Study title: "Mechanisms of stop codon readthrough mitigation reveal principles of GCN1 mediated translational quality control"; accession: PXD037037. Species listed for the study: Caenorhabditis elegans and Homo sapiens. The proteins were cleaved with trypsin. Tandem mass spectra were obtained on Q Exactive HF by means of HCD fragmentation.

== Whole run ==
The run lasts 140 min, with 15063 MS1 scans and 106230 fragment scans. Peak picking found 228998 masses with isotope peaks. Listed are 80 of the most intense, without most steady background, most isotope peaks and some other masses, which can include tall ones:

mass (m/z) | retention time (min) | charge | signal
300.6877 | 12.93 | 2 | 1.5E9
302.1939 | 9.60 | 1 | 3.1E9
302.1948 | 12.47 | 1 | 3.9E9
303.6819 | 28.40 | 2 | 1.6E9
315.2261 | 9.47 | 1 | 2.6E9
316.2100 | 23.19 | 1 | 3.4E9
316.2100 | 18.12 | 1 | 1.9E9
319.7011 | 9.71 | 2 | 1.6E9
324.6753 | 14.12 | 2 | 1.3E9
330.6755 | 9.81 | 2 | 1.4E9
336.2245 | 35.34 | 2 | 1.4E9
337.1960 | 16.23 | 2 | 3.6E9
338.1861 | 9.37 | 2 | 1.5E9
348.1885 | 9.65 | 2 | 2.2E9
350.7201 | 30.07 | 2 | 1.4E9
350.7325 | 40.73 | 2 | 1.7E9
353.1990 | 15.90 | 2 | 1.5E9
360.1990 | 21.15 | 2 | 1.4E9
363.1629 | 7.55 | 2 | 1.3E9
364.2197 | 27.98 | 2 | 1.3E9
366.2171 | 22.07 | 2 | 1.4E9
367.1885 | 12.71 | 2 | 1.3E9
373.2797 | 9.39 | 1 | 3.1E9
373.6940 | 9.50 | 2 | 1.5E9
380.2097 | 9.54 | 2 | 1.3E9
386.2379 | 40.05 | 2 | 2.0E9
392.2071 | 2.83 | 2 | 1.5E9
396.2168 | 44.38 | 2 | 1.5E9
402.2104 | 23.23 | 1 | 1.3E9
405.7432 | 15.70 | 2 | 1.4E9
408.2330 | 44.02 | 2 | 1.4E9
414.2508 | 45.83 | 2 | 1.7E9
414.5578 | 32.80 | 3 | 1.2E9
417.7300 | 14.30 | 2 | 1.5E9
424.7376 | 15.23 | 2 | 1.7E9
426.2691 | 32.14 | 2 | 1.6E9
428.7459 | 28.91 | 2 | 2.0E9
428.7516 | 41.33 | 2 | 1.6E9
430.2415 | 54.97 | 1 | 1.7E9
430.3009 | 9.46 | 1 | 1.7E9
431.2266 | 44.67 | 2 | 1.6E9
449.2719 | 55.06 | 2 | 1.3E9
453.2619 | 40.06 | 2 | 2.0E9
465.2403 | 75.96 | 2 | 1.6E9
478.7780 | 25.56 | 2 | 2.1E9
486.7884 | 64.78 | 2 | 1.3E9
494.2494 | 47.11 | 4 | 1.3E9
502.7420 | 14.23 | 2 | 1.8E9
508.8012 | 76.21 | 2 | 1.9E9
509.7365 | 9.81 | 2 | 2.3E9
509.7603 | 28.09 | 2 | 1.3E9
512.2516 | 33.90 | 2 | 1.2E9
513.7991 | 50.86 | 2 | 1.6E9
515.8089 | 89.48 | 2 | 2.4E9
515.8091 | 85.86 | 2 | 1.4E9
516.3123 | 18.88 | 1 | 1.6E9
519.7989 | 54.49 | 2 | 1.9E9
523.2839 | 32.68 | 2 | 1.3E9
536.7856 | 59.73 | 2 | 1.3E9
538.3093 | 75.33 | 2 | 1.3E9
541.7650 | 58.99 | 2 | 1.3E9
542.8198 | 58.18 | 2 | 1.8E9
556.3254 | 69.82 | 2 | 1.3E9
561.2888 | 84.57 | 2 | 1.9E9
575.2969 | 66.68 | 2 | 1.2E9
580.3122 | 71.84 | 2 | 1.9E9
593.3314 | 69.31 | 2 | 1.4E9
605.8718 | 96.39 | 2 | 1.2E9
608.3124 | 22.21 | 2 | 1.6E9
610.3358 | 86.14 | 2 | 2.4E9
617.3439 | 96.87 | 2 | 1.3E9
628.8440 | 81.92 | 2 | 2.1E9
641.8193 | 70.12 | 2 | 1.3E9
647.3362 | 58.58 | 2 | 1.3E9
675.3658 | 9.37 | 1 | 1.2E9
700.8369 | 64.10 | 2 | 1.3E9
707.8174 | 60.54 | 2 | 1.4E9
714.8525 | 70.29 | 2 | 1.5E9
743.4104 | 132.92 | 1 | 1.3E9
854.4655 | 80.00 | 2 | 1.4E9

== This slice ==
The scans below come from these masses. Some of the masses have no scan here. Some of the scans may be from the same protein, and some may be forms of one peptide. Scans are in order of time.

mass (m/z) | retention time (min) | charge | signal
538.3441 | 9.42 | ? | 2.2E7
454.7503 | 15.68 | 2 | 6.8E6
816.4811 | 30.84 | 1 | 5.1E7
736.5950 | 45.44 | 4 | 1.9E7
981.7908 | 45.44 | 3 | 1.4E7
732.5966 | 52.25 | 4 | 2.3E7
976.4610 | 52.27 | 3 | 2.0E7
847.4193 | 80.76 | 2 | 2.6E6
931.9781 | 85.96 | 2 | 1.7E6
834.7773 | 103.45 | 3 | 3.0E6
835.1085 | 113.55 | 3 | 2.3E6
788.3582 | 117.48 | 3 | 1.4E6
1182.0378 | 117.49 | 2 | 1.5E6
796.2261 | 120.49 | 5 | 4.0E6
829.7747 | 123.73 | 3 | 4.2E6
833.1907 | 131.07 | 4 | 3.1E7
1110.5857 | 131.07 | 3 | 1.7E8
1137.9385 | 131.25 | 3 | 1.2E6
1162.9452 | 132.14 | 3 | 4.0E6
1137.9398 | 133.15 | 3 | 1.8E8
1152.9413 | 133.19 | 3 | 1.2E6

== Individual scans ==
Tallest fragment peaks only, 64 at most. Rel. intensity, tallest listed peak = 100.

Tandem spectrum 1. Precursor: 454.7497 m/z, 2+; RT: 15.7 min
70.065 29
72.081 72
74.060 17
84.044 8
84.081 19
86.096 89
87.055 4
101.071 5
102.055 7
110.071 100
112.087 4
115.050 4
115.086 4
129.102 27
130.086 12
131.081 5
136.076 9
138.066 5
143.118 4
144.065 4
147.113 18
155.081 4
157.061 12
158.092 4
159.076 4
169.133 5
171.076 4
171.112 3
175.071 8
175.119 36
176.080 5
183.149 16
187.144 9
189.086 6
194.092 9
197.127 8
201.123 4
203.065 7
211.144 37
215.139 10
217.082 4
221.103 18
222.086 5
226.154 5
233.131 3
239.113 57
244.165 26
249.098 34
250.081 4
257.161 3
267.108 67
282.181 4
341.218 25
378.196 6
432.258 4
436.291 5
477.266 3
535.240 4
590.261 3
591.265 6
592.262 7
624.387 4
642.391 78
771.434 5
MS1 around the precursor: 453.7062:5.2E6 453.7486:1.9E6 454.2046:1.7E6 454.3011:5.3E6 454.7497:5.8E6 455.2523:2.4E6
Leading candidate: HEPIASVR
P(correct): 0.99
What each peak is: P immonium = 70.07; V immonium = 72.08; E-H2O immonium = 84.04; L/I immonium = 86.10; E immonium = 102.06; H immonium = 110.07; R-NH3 immonium = 112.09; AS-CO internal = 131.08; y1-NH3 = 158.09; AS internal = 159.08; y1 = 175.12; PI-CO internal = 183.15; PI internal = 211.14; a2 = 239.11; b2-H2O = 249.10; y2-NH3 = 257.16; b2 = 267.11; PIA internal = 282.18; y4 = 432.26; y6-H2O = 624.39; y6 = 642.39; y7 = 771.43

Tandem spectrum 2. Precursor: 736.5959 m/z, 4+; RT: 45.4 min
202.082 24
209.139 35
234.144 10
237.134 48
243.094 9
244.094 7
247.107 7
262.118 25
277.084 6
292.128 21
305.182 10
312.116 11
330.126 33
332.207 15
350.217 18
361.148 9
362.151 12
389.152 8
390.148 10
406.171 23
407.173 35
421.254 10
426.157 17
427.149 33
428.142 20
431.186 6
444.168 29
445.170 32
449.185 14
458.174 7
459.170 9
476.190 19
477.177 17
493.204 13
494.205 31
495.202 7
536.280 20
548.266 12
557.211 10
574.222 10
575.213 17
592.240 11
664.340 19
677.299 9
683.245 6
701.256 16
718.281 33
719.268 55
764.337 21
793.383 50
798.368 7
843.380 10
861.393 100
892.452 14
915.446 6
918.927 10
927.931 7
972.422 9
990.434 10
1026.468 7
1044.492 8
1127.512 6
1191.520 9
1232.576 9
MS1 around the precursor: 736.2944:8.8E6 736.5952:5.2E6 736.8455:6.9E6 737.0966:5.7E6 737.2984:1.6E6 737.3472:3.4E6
Leading candidate: HVIADQEVM[+15.9949]ETNRVESVEPSENEASK
P(correct): 0.99
What each peak is: a2 = 209.14; y2 = 234.14; b2 = 237.13; y3 = 305.18; b3-H2O = 332.21; b3 = 350.22; b4 = 421.25; ADQE internal = 444.17; b5 = 536.28; y5 = 548.27; b6 = 664.34; y7 = 764.34; b7 = 793.38; y8-H2O = 843.38; y8 = 861.39; b8 = 892.45; b16-H2O 2+ = 918.93; b16 2+ = 927.93; y9-H2O = 972.42; y9 = 990.43; y18 2+ = 1026.47

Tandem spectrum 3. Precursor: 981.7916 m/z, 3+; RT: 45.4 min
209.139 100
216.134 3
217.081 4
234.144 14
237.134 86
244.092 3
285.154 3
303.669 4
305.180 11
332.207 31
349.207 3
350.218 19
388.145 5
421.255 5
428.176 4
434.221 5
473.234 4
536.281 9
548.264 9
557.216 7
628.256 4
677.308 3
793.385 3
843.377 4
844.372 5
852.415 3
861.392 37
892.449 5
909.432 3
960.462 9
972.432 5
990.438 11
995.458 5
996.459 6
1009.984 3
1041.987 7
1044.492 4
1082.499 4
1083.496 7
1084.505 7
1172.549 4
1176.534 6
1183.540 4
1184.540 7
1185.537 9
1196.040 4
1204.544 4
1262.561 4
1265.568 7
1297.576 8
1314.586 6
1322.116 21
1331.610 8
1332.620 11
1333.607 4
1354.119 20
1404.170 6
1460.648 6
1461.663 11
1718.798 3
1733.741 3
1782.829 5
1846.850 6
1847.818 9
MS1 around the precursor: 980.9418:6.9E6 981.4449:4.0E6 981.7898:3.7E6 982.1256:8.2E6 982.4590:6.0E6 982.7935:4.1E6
Same neutral mass as scan 2, in a different charge state and at about the same time. Shared peaks include scan 2's b5, b7, b8, y2, y3, y5, y8 and y9.
Leading candidate: HVIADQEVM[+15.9949]ETNRVESVEPSENEASK
P(correct): 0.99
What each peak is: a2 = 209.14; y2-H2O = 216.13; y2 = 234.14; b2 = 237.13; DQ internal = 244.09; y3 = 305.18; b3-H2O = 332.21; b3 = 350.22; b4 = 421.26; PSEN internal = 428.18; y4 = 434.22; b5 = 536.28; y5 = 548.26; PSENE internal = 557.22; PSENEA internal = 628.26; y6 = 677.31; b7 = 793.39; y8-H2O = 843.38; y8-NH3 = 844.37; y8 = 861.39; b8 = 892.45; prec-CH4SO 3+ = 960.46; y9-H2O = 972.43; y9 = 990.44; b18 2+ = 1041.99; y21-CH4SO 2+ = 1172.55; y11 = 1176.53; y21-NH3 2+ = 1196.04; y21 2+ = 1204.54; y23 2+ = 1297.58; y24-CH4SO 2+ = 1322.12; y24 2+ = 1354.12
Probably co-isolated: SENGLEFTSSGSANTETTK (2+), giving b2 = 217.08; y3 = 349.21; b4 = 388.15; y10 = 995.46; y11 = 1082.50; y12 = 1183.54

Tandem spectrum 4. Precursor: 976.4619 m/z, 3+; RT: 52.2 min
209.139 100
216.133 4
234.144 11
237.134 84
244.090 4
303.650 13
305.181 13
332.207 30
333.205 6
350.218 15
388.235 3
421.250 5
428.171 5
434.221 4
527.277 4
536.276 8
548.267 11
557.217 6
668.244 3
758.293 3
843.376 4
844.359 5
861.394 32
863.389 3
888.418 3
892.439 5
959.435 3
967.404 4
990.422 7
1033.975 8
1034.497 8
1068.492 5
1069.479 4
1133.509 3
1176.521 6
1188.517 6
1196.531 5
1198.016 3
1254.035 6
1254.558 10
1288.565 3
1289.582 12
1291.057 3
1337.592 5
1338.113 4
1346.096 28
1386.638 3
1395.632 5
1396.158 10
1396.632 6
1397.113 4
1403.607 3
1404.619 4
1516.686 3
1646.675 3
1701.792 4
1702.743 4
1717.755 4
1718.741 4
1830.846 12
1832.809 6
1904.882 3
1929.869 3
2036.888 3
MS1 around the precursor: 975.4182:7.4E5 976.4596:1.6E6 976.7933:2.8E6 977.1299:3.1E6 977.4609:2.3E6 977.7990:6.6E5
Relative to scan 3, the neutral mass is about 15.99 Da lighter. The peaks in common include that scan's b8, y2, y3, y4, y5, y8, y9 and y11. Shifted by that mass, divided by the ion's charge: scan 3's b18 2+ to 1033.98, y21 2+ to 1196.53, y23 2+ to 1289.58, y24 2+ to 1346.10.
Leading candidate: HVIADQEVMETNRVESVEPSENEASK
P(correct): 0.99
What each peak is: a2 = 209.14; y2-H2O = 216.13; y2 = 234.14; b2 = 237.13; DQ internal = 244.09; y3 = 305.18; b3-H2O = 332.21; b3 = 350.22; b4 = 421.25; y4 = 434.22; b5 = 536.28; y5 = 548.27; PSENE internal = 557.22; y8-H2O = 843.38; y8-NH3 = 844.36; y8 = 861.39; y16 2+ = 888.42; b8 = 892.44; y9 = 990.42; b18 2+ = 1033.98; y11 = 1176.52; y21 2+ = 1196.53; y22 2+ = 1254.04; y12-NH3 = 1288.57; y23 2+ = 1289.58; y24-NH3 2+ = 1337.59; y24 2+ = 1346.10; y13-H2O = 1386.64; y25 2+ = 1395.63; y13 = 1404.62; y17 = 1904.88

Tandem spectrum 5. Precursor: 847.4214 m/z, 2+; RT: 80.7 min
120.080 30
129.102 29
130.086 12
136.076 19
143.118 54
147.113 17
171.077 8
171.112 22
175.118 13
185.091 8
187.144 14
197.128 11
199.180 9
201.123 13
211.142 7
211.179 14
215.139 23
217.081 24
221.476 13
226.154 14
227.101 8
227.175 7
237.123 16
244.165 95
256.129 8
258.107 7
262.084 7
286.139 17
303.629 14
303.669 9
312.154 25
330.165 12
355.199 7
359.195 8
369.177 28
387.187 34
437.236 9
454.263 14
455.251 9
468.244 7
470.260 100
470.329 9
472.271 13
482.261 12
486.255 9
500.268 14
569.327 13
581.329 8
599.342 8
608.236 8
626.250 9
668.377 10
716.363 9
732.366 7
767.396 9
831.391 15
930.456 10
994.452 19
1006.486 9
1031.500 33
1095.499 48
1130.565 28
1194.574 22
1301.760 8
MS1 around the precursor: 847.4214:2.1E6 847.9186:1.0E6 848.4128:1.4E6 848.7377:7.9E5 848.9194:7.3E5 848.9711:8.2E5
Leading candidate: GIN[+0.9840]TLVTYDM[+15.9949]VPEPK
P(correct): 0.99
What each peak is: y1-H2O = 129.10; y1-NH3 = 130.09; Y immonium = 136.08; a2 = 143.12; y1 = 147.11; b2 = 171.11; TL-CO internal = 187.14; VP internal = 197.13; VT internal = 201.12; TL internal = 215.14; N[+0.9840]T internal = 217.08; y2-H2O = 226.15; PE internal = 227.10; y2 = 244.17; b3 = 286.14; IN[+0.9840]T-H2O internal = 312.15; IN[+0.9840]T internal = 330.17; y3-H2O = 355.20; b4-H2O = 369.18; b4 = 387.19; y4 = 470.26; b5-H2O = 482.26; b5 = 500.27; y5 = 569.33; b6-H2O = 581.33; b6 = 599.34; y6 = 716.36; y7-CH4SO = 767.40; y7 = 831.39; y8-CH4SO = 930.46; y8 = 994.45; y9-CH4SO = 1031.50; y9 = 1095.50; y10-CH4SO = 1130.57; y10 = 1194.57

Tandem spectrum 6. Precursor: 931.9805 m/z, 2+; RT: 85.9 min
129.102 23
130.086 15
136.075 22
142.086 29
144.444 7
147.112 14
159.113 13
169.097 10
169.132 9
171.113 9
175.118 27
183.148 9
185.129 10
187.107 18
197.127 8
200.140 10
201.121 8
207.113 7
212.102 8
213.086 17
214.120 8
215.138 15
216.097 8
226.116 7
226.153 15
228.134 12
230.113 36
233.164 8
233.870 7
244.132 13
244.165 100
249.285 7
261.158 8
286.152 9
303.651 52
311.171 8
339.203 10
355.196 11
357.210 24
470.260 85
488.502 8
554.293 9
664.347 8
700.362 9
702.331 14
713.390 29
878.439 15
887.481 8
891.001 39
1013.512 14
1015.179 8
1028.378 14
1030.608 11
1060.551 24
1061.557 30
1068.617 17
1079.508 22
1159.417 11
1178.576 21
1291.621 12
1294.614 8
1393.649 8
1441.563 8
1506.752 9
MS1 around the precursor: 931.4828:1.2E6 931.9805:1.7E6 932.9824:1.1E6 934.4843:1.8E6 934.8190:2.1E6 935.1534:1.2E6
Compared with scan 5, this peptide measures about 169.12 Da heavier. Recurring here: scan 5's y1, y2 and y4.
Leading candidate: K[+58.0055]GINTLVTYDMVPEPK
P(correct): 0.75
What each peak is: y1-H2O = 129.10; y1-NH3 = 130.09; Y immonium = 136.08; y1 = 147.11; a1 = 159.11; b2-H2O = 226.12; y2-H2O = 226.15; b2 = 244.13; y2 = 244.17; b3-H2O = 339.20; y3-H2O = 355.20; b3 = 357.21; y4 = 470.26; b5-H2O = 554.29; y6 = 700.36; y9 = 1079.51; y10 = 1178.58; b11 = 1294.61; y13 = 1506.75

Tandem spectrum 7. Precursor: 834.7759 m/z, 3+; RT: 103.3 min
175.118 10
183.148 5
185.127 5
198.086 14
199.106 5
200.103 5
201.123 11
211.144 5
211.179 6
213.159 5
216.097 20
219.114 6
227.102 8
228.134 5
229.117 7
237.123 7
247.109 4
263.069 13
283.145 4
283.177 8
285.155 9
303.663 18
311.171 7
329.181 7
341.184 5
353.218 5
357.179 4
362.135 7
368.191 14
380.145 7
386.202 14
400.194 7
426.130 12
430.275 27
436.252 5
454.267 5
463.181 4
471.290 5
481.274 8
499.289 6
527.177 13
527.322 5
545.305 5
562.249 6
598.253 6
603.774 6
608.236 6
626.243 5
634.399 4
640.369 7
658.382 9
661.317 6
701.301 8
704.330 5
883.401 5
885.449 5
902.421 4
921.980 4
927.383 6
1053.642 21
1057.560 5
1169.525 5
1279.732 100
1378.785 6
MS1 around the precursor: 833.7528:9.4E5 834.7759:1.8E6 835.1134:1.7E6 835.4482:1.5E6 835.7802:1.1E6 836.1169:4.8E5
Leading candidate: GINTLVTYDM[+15.9949]VPEPK[+57.0215]IIDAALR
P(correct): 0.40
What each peak is: y1 = 175.12; AL internal = 185.13; NT-H2O internal = 198.09; PE-CO internal = 199.11; VT internal = 201.12; LV internal = 213.16; NT internal = 216.10; M[+15.9949]V-CO internal = 219.11; PE internal = 227.10; IN internal = 228.13; ID internal = 229.12; M[+15.9949]V internal = 247.11; DM[+15.9949] internal = 263.07; PK[+57.0215] internal = 283.18; b3 = 285.16; INT-H2O internal = 311.17; INT internal = 329.18; DM[+15.9949]V internal = 362.14; b4-H2O = 368.19; TYD internal = 380.15; b4 = 386.20; YDM[+15.9949] internal = 426.13; y4 = 430.28; a5 = 471.29; b5-H2O = 481.27; b5 = 499.29; TYDM[+15.9949] internal = 527.18; y9 2+ = 527.32; y5 = 545.31; y11 2+ = 640.37; y6 = 658.38; y9 = 1053.64; y11 = 1279.73; y12 = 1378.79

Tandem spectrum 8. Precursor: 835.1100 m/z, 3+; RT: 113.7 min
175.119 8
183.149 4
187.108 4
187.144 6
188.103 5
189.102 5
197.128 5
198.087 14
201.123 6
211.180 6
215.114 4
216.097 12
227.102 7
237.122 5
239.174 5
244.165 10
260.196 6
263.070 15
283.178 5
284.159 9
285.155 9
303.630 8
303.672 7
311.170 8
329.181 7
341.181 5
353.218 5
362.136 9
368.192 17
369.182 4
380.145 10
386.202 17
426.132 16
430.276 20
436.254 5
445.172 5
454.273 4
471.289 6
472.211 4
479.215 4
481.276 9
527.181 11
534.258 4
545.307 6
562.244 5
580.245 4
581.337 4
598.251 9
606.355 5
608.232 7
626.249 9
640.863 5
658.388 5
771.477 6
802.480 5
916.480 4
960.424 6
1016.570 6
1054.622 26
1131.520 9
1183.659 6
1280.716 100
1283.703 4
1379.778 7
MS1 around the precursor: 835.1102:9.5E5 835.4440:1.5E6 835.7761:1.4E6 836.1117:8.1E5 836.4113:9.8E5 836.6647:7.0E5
Leading candidate: GINTLVTYDM[+15.9949]VPEPK[+58.0055]IIDAALR
P(correct): 0.75
What each peak is: y1 = 175.12; NT-CO internal = 188.10; VP internal = 197.13; NT-H2O internal = 198.09; VT internal = 201.12; NT internal = 216.10; PE internal = 227.10; DM[+15.9949] internal = 263.07; PK[+58.0055] internal = 284.16; b3 = 285.16; INT-H2O internal = 311.17; INT internal = 329.18; DM[+15.9949]V internal = 362.14; b4-H2O = 368.19; TYD internal = 380.15; b4 = 386.20; YDM[+15.9949] internal = 426.13; y4 = 430.28; VTYD internal = 479.22; b5-H2O = 481.28; TYDM[+15.9949] internal = 527.18; y5 = 545.31; y11 2+ = 640.86; y6 = 658.39; y7 = 771.48; y9 = 1054.62; y10 = 1183.66; y11 = 1280.72; y12 = 1379.78

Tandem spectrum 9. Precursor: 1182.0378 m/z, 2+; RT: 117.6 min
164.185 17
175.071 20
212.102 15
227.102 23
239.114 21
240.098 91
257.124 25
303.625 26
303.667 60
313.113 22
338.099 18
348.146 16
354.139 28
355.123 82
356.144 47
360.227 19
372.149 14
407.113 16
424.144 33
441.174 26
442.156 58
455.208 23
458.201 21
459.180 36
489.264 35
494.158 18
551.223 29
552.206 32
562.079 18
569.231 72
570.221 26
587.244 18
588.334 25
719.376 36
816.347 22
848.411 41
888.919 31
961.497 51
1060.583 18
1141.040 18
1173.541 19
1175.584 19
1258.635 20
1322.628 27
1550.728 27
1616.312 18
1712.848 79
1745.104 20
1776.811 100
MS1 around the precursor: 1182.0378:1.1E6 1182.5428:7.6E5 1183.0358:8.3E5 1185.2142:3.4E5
Leading candidate: QQDSQPEEVM[+15.9949]DVLEMVENVK
P(correct): 0.99
What each peak is: PE internal = 227.10; b2-H2O = 239.11; b2-NH3 = 240.10; b2 = 257.12; b3-H2O = 354.14; b3-NH3 = 355.12; PEE internal = 356.14; y3 = 360.23; b3 = 372.15; b4-H2O = 441.17; b4-NH3 = 442.16; PEEV internal = 455.21; b4 = 459.18; y4 = 489.26; b5-H2O = 569.23; b5-NH3 = 570.22; b5 = 587.24; y5 = 588.33; y6 = 719.38; y7 = 848.41; y15 2+ = 888.92; y8 = 961.50; y9 = 1060.58; prec-NH3 2+ = 1173.54; y10 = 1175.58; y11-CH4SO = 1258.64; y11 = 1322.63; y13 = 1550.73; y15 = 1776.81

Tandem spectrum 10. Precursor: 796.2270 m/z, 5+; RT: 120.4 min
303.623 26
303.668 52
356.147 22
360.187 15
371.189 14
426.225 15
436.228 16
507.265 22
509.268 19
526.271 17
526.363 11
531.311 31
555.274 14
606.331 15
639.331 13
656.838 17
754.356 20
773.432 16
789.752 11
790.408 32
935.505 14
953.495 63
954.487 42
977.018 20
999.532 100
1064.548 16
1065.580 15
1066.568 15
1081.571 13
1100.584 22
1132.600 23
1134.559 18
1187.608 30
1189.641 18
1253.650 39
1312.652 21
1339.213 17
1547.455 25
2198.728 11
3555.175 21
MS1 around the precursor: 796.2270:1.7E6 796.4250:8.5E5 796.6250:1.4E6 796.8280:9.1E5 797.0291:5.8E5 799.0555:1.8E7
Leading candidate: AGPHK[+58.0055]EIYPYVIQELRPTLNELGISTPEELGLDKV
P(correct): 0.30
What each peak is: PEE internal = 356.15; b9 2+ = 526.27; y5 = 531.31; PTLNE internal = 555.27; PEELGL internal = 639.33; y7 = 773.43; b8 = 954.49; b16 2+ = 977.02; y9 = 999.53; y10 = 1100.58; b19 2+ = 1132.60; y11 = 1187.61; b20 2+ = 1189.64; b23 2+ = 1339.21

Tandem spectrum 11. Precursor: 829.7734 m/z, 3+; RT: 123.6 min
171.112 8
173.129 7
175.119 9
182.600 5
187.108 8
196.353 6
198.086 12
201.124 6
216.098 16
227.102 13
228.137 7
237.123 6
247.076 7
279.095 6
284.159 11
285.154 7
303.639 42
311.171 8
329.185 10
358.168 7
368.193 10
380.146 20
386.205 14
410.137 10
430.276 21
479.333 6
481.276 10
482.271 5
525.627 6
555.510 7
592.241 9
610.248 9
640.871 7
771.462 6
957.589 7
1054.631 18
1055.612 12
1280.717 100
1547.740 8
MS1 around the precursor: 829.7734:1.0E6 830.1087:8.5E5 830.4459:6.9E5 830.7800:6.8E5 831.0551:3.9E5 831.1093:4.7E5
Leading candidate: GINTLVTYDMVPEPK[+58.0055]IIDAALR
P(correct): 0.40
What each peak is: b2 = 171.11; VT-CO internal = 173.13; y1 = 175.12; NT-H2O internal = 198.09; VT internal = 201.12; NT internal = 216.10; PE internal = 227.10; DM internal = 247.08; YD internal = 279.10; PK[+58.0055] internal = 284.16; b3 = 285.15; b4-H2O = 368.19; TYD internal = 380.15; b4 = 386.21; YDM internal = 410.14; y4 = 430.28; b5-H2O = 481.28; y11 2+ = 640.87; y7 = 771.46; y8 = 957.59; y9 = 1054.63; y11 = 1280.72

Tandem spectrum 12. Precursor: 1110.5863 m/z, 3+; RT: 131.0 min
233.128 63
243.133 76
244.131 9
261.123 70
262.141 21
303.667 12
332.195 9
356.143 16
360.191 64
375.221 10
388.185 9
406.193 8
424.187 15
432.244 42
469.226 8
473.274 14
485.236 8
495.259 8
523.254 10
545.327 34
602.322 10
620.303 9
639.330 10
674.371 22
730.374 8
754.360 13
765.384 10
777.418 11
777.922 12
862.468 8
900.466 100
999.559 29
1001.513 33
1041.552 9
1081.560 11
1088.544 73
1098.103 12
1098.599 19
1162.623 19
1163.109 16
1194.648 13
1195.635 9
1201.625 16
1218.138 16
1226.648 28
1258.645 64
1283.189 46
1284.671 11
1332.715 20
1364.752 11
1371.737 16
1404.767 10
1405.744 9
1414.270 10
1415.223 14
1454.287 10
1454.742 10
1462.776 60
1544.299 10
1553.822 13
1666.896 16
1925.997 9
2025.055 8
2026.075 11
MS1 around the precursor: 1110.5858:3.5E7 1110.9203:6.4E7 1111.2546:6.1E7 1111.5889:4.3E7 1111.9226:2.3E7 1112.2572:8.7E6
Leading candidate: EIYPYVIQELRPTLNELGISTPEELGLDK
P(correct): 0.99
What each peak is: YP-CO internal = 233.13; b2 = 243.13; y2-H2O = 244.13; YP internal = 261.12; y2 = 262.14; PEE internal = 356.14; PYV internal = 360.19; y3 = 375.22; b3-H2O = 388.19; b3 = 406.19; YPY internal = 424.19; y4 = 432.24; PEEL internal = 469.23; PYVI internal = 473.27; b4-H2O = 485.24; YPYV internal = 523.25; y5 = 545.33; PEELGL internal = 639.33; y6 = 674.37; PYVIQE internal = 730.37; b6 = 765.38; y8 = 900.47; y9 = 1001.51; y19 2+ = 1041.55; y10 = 1088.54; y20 2+ = 1098.10; y20 2+ isotope = 1098.60; y21 2+ = 1162.62; y11 = 1201.63; y22-NH3 2+ = 1218.14; y22 2+ = 1226.65; y12 = 1258.65; y23 2+ = 1283.19; y24 2+ = 1332.72; y13 = 1371.74; b11 = 1404.77; y25-NH3 2+ = 1405.74; y25 2+ = 1414.27; y26-NH3 2+ = 1454.29; y26 2+ = 1462.78; y27 2+ = 1544.30; y18 = 1926.00

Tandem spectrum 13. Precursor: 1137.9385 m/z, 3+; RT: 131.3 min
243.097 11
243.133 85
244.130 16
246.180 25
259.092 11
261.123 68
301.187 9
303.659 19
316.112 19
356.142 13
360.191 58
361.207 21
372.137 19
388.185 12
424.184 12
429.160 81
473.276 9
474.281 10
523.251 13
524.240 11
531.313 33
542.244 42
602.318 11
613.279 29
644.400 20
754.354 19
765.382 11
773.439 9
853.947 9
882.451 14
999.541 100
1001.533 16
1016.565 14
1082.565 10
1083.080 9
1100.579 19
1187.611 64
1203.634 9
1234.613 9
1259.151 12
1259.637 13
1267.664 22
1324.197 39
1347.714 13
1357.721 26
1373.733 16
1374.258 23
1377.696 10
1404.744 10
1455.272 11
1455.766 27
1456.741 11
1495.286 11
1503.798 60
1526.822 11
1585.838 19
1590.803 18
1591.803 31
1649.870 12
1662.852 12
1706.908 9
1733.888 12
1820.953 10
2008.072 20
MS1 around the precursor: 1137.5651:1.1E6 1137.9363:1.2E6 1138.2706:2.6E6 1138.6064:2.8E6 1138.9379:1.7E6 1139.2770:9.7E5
Against scan 12, this peptide measures about 82.06 Da heavier. Recurring here: that scan's b2, b6 and b11. Moved by the same mass, divided by the ion's charge: scan 12's y19 2+ to 1082.57 (y20 2+ here), y21 2+ to 1203.63 (y22 2+ here), y22 2+ to 1267.66 (y23 2+ here), y23 2+ to 1324.20 (y24 2+ here), y24 2+ to 1373.73 (y25 2+ here).
Leading candidate: EIYPYVIQELRPTLN[-17.0265]ELGISTPEELGLDKV
P(correct): 0.60
What each peak is: b2 = 243.13; DK internal = 244.13; y2 = 246.18; EE internal = 259.09; YP internal = 261.12; PEE internal = 356.14; PYV internal = 360.19; y3 = 361.21; b3-H2O = 388.19; YPY internal = 424.18; PYVI internal = 473.28; YPYV internal = 523.25; y5 = 531.31; y6 = 644.40; b6 = 765.38; y7 = 773.44; y9 = 999.54; y20 2+ = 1082.57; y10 = 1100.58; y11 = 1187.61; y22 2+ = 1203.63; y23-NH3 2+ = 1259.15; y23 2+ = 1267.66; y24 2+ = 1324.20; y13 = 1357.72; y25 2+ = 1373.73; b11 = 1404.74; y26 2+ = 1455.27; y26 2+ isotope = 1455.77; y27-NH3 2+ = 1495.29; y27 2+ = 1503.80; b13-NH3 = 1585.84

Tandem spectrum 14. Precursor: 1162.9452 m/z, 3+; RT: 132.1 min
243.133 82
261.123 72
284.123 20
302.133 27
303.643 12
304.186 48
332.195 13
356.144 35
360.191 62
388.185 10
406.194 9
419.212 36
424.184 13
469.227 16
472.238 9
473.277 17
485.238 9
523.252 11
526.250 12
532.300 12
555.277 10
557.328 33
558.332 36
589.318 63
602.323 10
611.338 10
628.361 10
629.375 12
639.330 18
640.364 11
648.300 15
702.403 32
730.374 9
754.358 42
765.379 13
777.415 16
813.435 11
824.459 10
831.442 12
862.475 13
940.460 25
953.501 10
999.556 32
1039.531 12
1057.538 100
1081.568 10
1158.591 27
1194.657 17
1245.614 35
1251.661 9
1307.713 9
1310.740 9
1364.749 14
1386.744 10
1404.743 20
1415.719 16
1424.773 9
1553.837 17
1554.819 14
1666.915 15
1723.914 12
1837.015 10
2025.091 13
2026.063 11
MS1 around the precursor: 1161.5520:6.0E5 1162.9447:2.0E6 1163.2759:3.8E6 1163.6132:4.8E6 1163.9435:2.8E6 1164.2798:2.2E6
Leading candidate: EIYPYVIQELRPTLNELGISTPEELGLDK[+58.0055]V
P(correct): 0.40
What each peak is: b2 = 243.13; YP internal = 261.12; DK[+58.0055] internal = 302.13; y2 = 304.19; PEE internal = 356.14; PYV internal = 360.19; b3-H2O = 388.19; b3 = 406.19; y3 = 419.21; YPY internal = 424.18; PEEL internal = 469.23; y8-NH3 2+ = 472.24; PYVI internal = 473.28; b4-H2O = 485.24; YPYV internal = 523.25; PEELG internal = 526.25; y4 = 532.30; PTLNE internal = 555.28; y5 = 589.32; PEELGL internal = 639.33; b5-H2O = 648.30; y6 = 702.40; PYVIQE internal = 730.37; b6 = 765.38; y7-H2O = 813.44; y7 = 831.44; y9-H2O = 1039.53; y9 = 1057.54; y10 = 1158.59; y11 = 1245.61; b11-H2O = 1386.74; b11 = 1404.74; y13 = 1415.72

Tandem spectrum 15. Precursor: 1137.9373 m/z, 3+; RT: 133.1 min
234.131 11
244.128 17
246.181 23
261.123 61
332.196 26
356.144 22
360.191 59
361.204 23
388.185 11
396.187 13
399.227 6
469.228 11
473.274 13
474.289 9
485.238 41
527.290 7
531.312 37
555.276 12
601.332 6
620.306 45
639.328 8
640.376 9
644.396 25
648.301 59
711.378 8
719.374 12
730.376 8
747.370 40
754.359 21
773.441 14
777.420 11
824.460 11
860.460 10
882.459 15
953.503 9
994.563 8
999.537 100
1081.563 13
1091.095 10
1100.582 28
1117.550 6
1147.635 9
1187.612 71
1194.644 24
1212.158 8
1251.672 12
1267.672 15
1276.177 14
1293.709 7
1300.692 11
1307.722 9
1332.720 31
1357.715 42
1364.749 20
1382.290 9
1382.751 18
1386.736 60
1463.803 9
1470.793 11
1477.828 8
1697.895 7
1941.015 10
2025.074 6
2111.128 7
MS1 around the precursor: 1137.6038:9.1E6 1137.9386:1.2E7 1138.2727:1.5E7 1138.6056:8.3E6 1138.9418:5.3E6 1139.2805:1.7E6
Leading candidate: no confident match

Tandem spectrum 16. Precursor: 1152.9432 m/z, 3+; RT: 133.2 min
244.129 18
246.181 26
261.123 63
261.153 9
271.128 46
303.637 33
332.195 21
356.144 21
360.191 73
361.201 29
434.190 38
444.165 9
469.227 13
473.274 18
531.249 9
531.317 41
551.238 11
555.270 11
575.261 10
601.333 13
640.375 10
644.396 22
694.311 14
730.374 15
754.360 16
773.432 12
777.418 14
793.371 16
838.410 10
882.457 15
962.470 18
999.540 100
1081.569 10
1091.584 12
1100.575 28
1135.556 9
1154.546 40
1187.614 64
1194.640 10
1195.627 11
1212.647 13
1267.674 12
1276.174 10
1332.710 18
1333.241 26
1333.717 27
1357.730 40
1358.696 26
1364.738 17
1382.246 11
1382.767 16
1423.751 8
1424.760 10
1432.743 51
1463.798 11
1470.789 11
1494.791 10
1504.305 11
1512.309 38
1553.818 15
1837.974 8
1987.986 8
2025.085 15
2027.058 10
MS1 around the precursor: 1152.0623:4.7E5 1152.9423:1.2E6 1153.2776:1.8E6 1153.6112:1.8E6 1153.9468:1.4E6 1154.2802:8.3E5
Leading candidate: [+27.9949]-EIYPYVIQELRPTLNELGISTPEELGLDKV
P(correct): 0.90
What each peak is: DK internal = 244.13; y2 = 246.18; YP internal = 261.12; b2 = 271.13; PEE internal = 356.14; PYV internal = 360.19; b3 = 434.19; PEEL internal = 469.23; PYVI internal = 473.27; b4 = 531.25; y5 = 531.32; PYVIQ internal = 601.33; y6 = 644.40; b5 = 694.31; PYVIQE internal = 730.37; y7 = 773.43; b6 = 793.37; y9 = 999.54; y10 = 1100.58; y11 = 1187.61; y23-NH3 2+ = 1267.67; y23 2+ = 1276.17; y24 2+ = 1332.71; y13 = 1357.73; y25 2+ = 1382.25; b11 = 1432.74; y26 2+ = 1463.80; y14 = 1470.79; y27 2+ = 1512.31; y19 = 2025.09

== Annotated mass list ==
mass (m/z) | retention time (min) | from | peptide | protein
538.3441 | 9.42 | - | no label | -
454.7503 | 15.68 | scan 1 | HEPIASVR | RSBN1L
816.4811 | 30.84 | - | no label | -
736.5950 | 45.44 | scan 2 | HVIADQEVM[+15.9949]ETNRVESVEPSENEASK | PNN
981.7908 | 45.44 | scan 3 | HVIADQEVM[+15.9949]ETNRVESVEPSENEASK | PNN
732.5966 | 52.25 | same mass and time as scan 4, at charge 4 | HVIADQEVMETNRVESVEPSENEASK | PNN
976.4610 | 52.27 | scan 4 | HVIADQEVMETNRVESVEPSENEASK | PNN
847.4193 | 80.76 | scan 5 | GIN[+0.9840]TLVTYDM[+15.9949]VPEPK | COX5A
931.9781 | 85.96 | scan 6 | K[+58.0055]GINTLVTYDMVPEPK (uncertain) | COX5A, if the peptide is right
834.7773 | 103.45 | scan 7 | GINTLVTYDM[+15.9949]VPEPK[+57.0215]IIDAALR (only a guess) | COX5A, if the peptide is right
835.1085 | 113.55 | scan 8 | GINTLVTYDM[+15.9949]VPEPK[+58.0055]IIDAALR (uncertain) | COX5A, if the peptide is right
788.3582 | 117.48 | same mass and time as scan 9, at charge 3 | QQDSQPEEVM[+15.9949]DVLEMVENVK | PNN
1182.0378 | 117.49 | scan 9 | QQDSQPEEVM[+15.9949]DVLEMVENVK | PNN
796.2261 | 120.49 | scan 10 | AGPHK[+58.0055]EIYPYVIQELRPTLNELGISTPEELGLDKV (only a guess) | COX5A, if the peptide is right
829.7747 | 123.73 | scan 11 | GINTLVTYDMVPEPK[+58.0055]IIDAALR (only a guess) | COX5A, if the peptide is right
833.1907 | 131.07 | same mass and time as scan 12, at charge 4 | EIYPYVIQELRPTLNELGISTPEELGLDK | COX5A
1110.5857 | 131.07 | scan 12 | EIYPYVIQELRPTLNELGISTPEELGLDK | COX5A
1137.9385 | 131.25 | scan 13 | EIYPYVIQELRPTLN[-17.0265]ELGISTPEELGLDKV (uncertain) | COX5A, if the peptide is right
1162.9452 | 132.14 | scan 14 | EIYPYVIQELRPTLNELGISTPEELGLDK[+58.0055]V (only a guess) | COX5A, if the peptide is right
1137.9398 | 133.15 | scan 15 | no label | -
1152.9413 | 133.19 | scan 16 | [+27.9949]-EIYPYVIQELRPTLNELGISTPEELGLDKV | COX5A

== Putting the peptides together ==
- Scans 2, 3, 4 and 9: 2 peptides of Pinin (PNN, Q9H307, Homo sapiens). These scans cover residues 378-423 of its 717 residues.
- Scans 5, 12 and 16: 3 peptides of Cytochrome c oxidase subunit 5A, mitochondrial (COX5A, P20674, Homo sapiens). These scans cover residues 73-87 and 121-150 of its 150 residues. Scans 6, 7, 8, 10, 11, 13 and 14 may belong here too.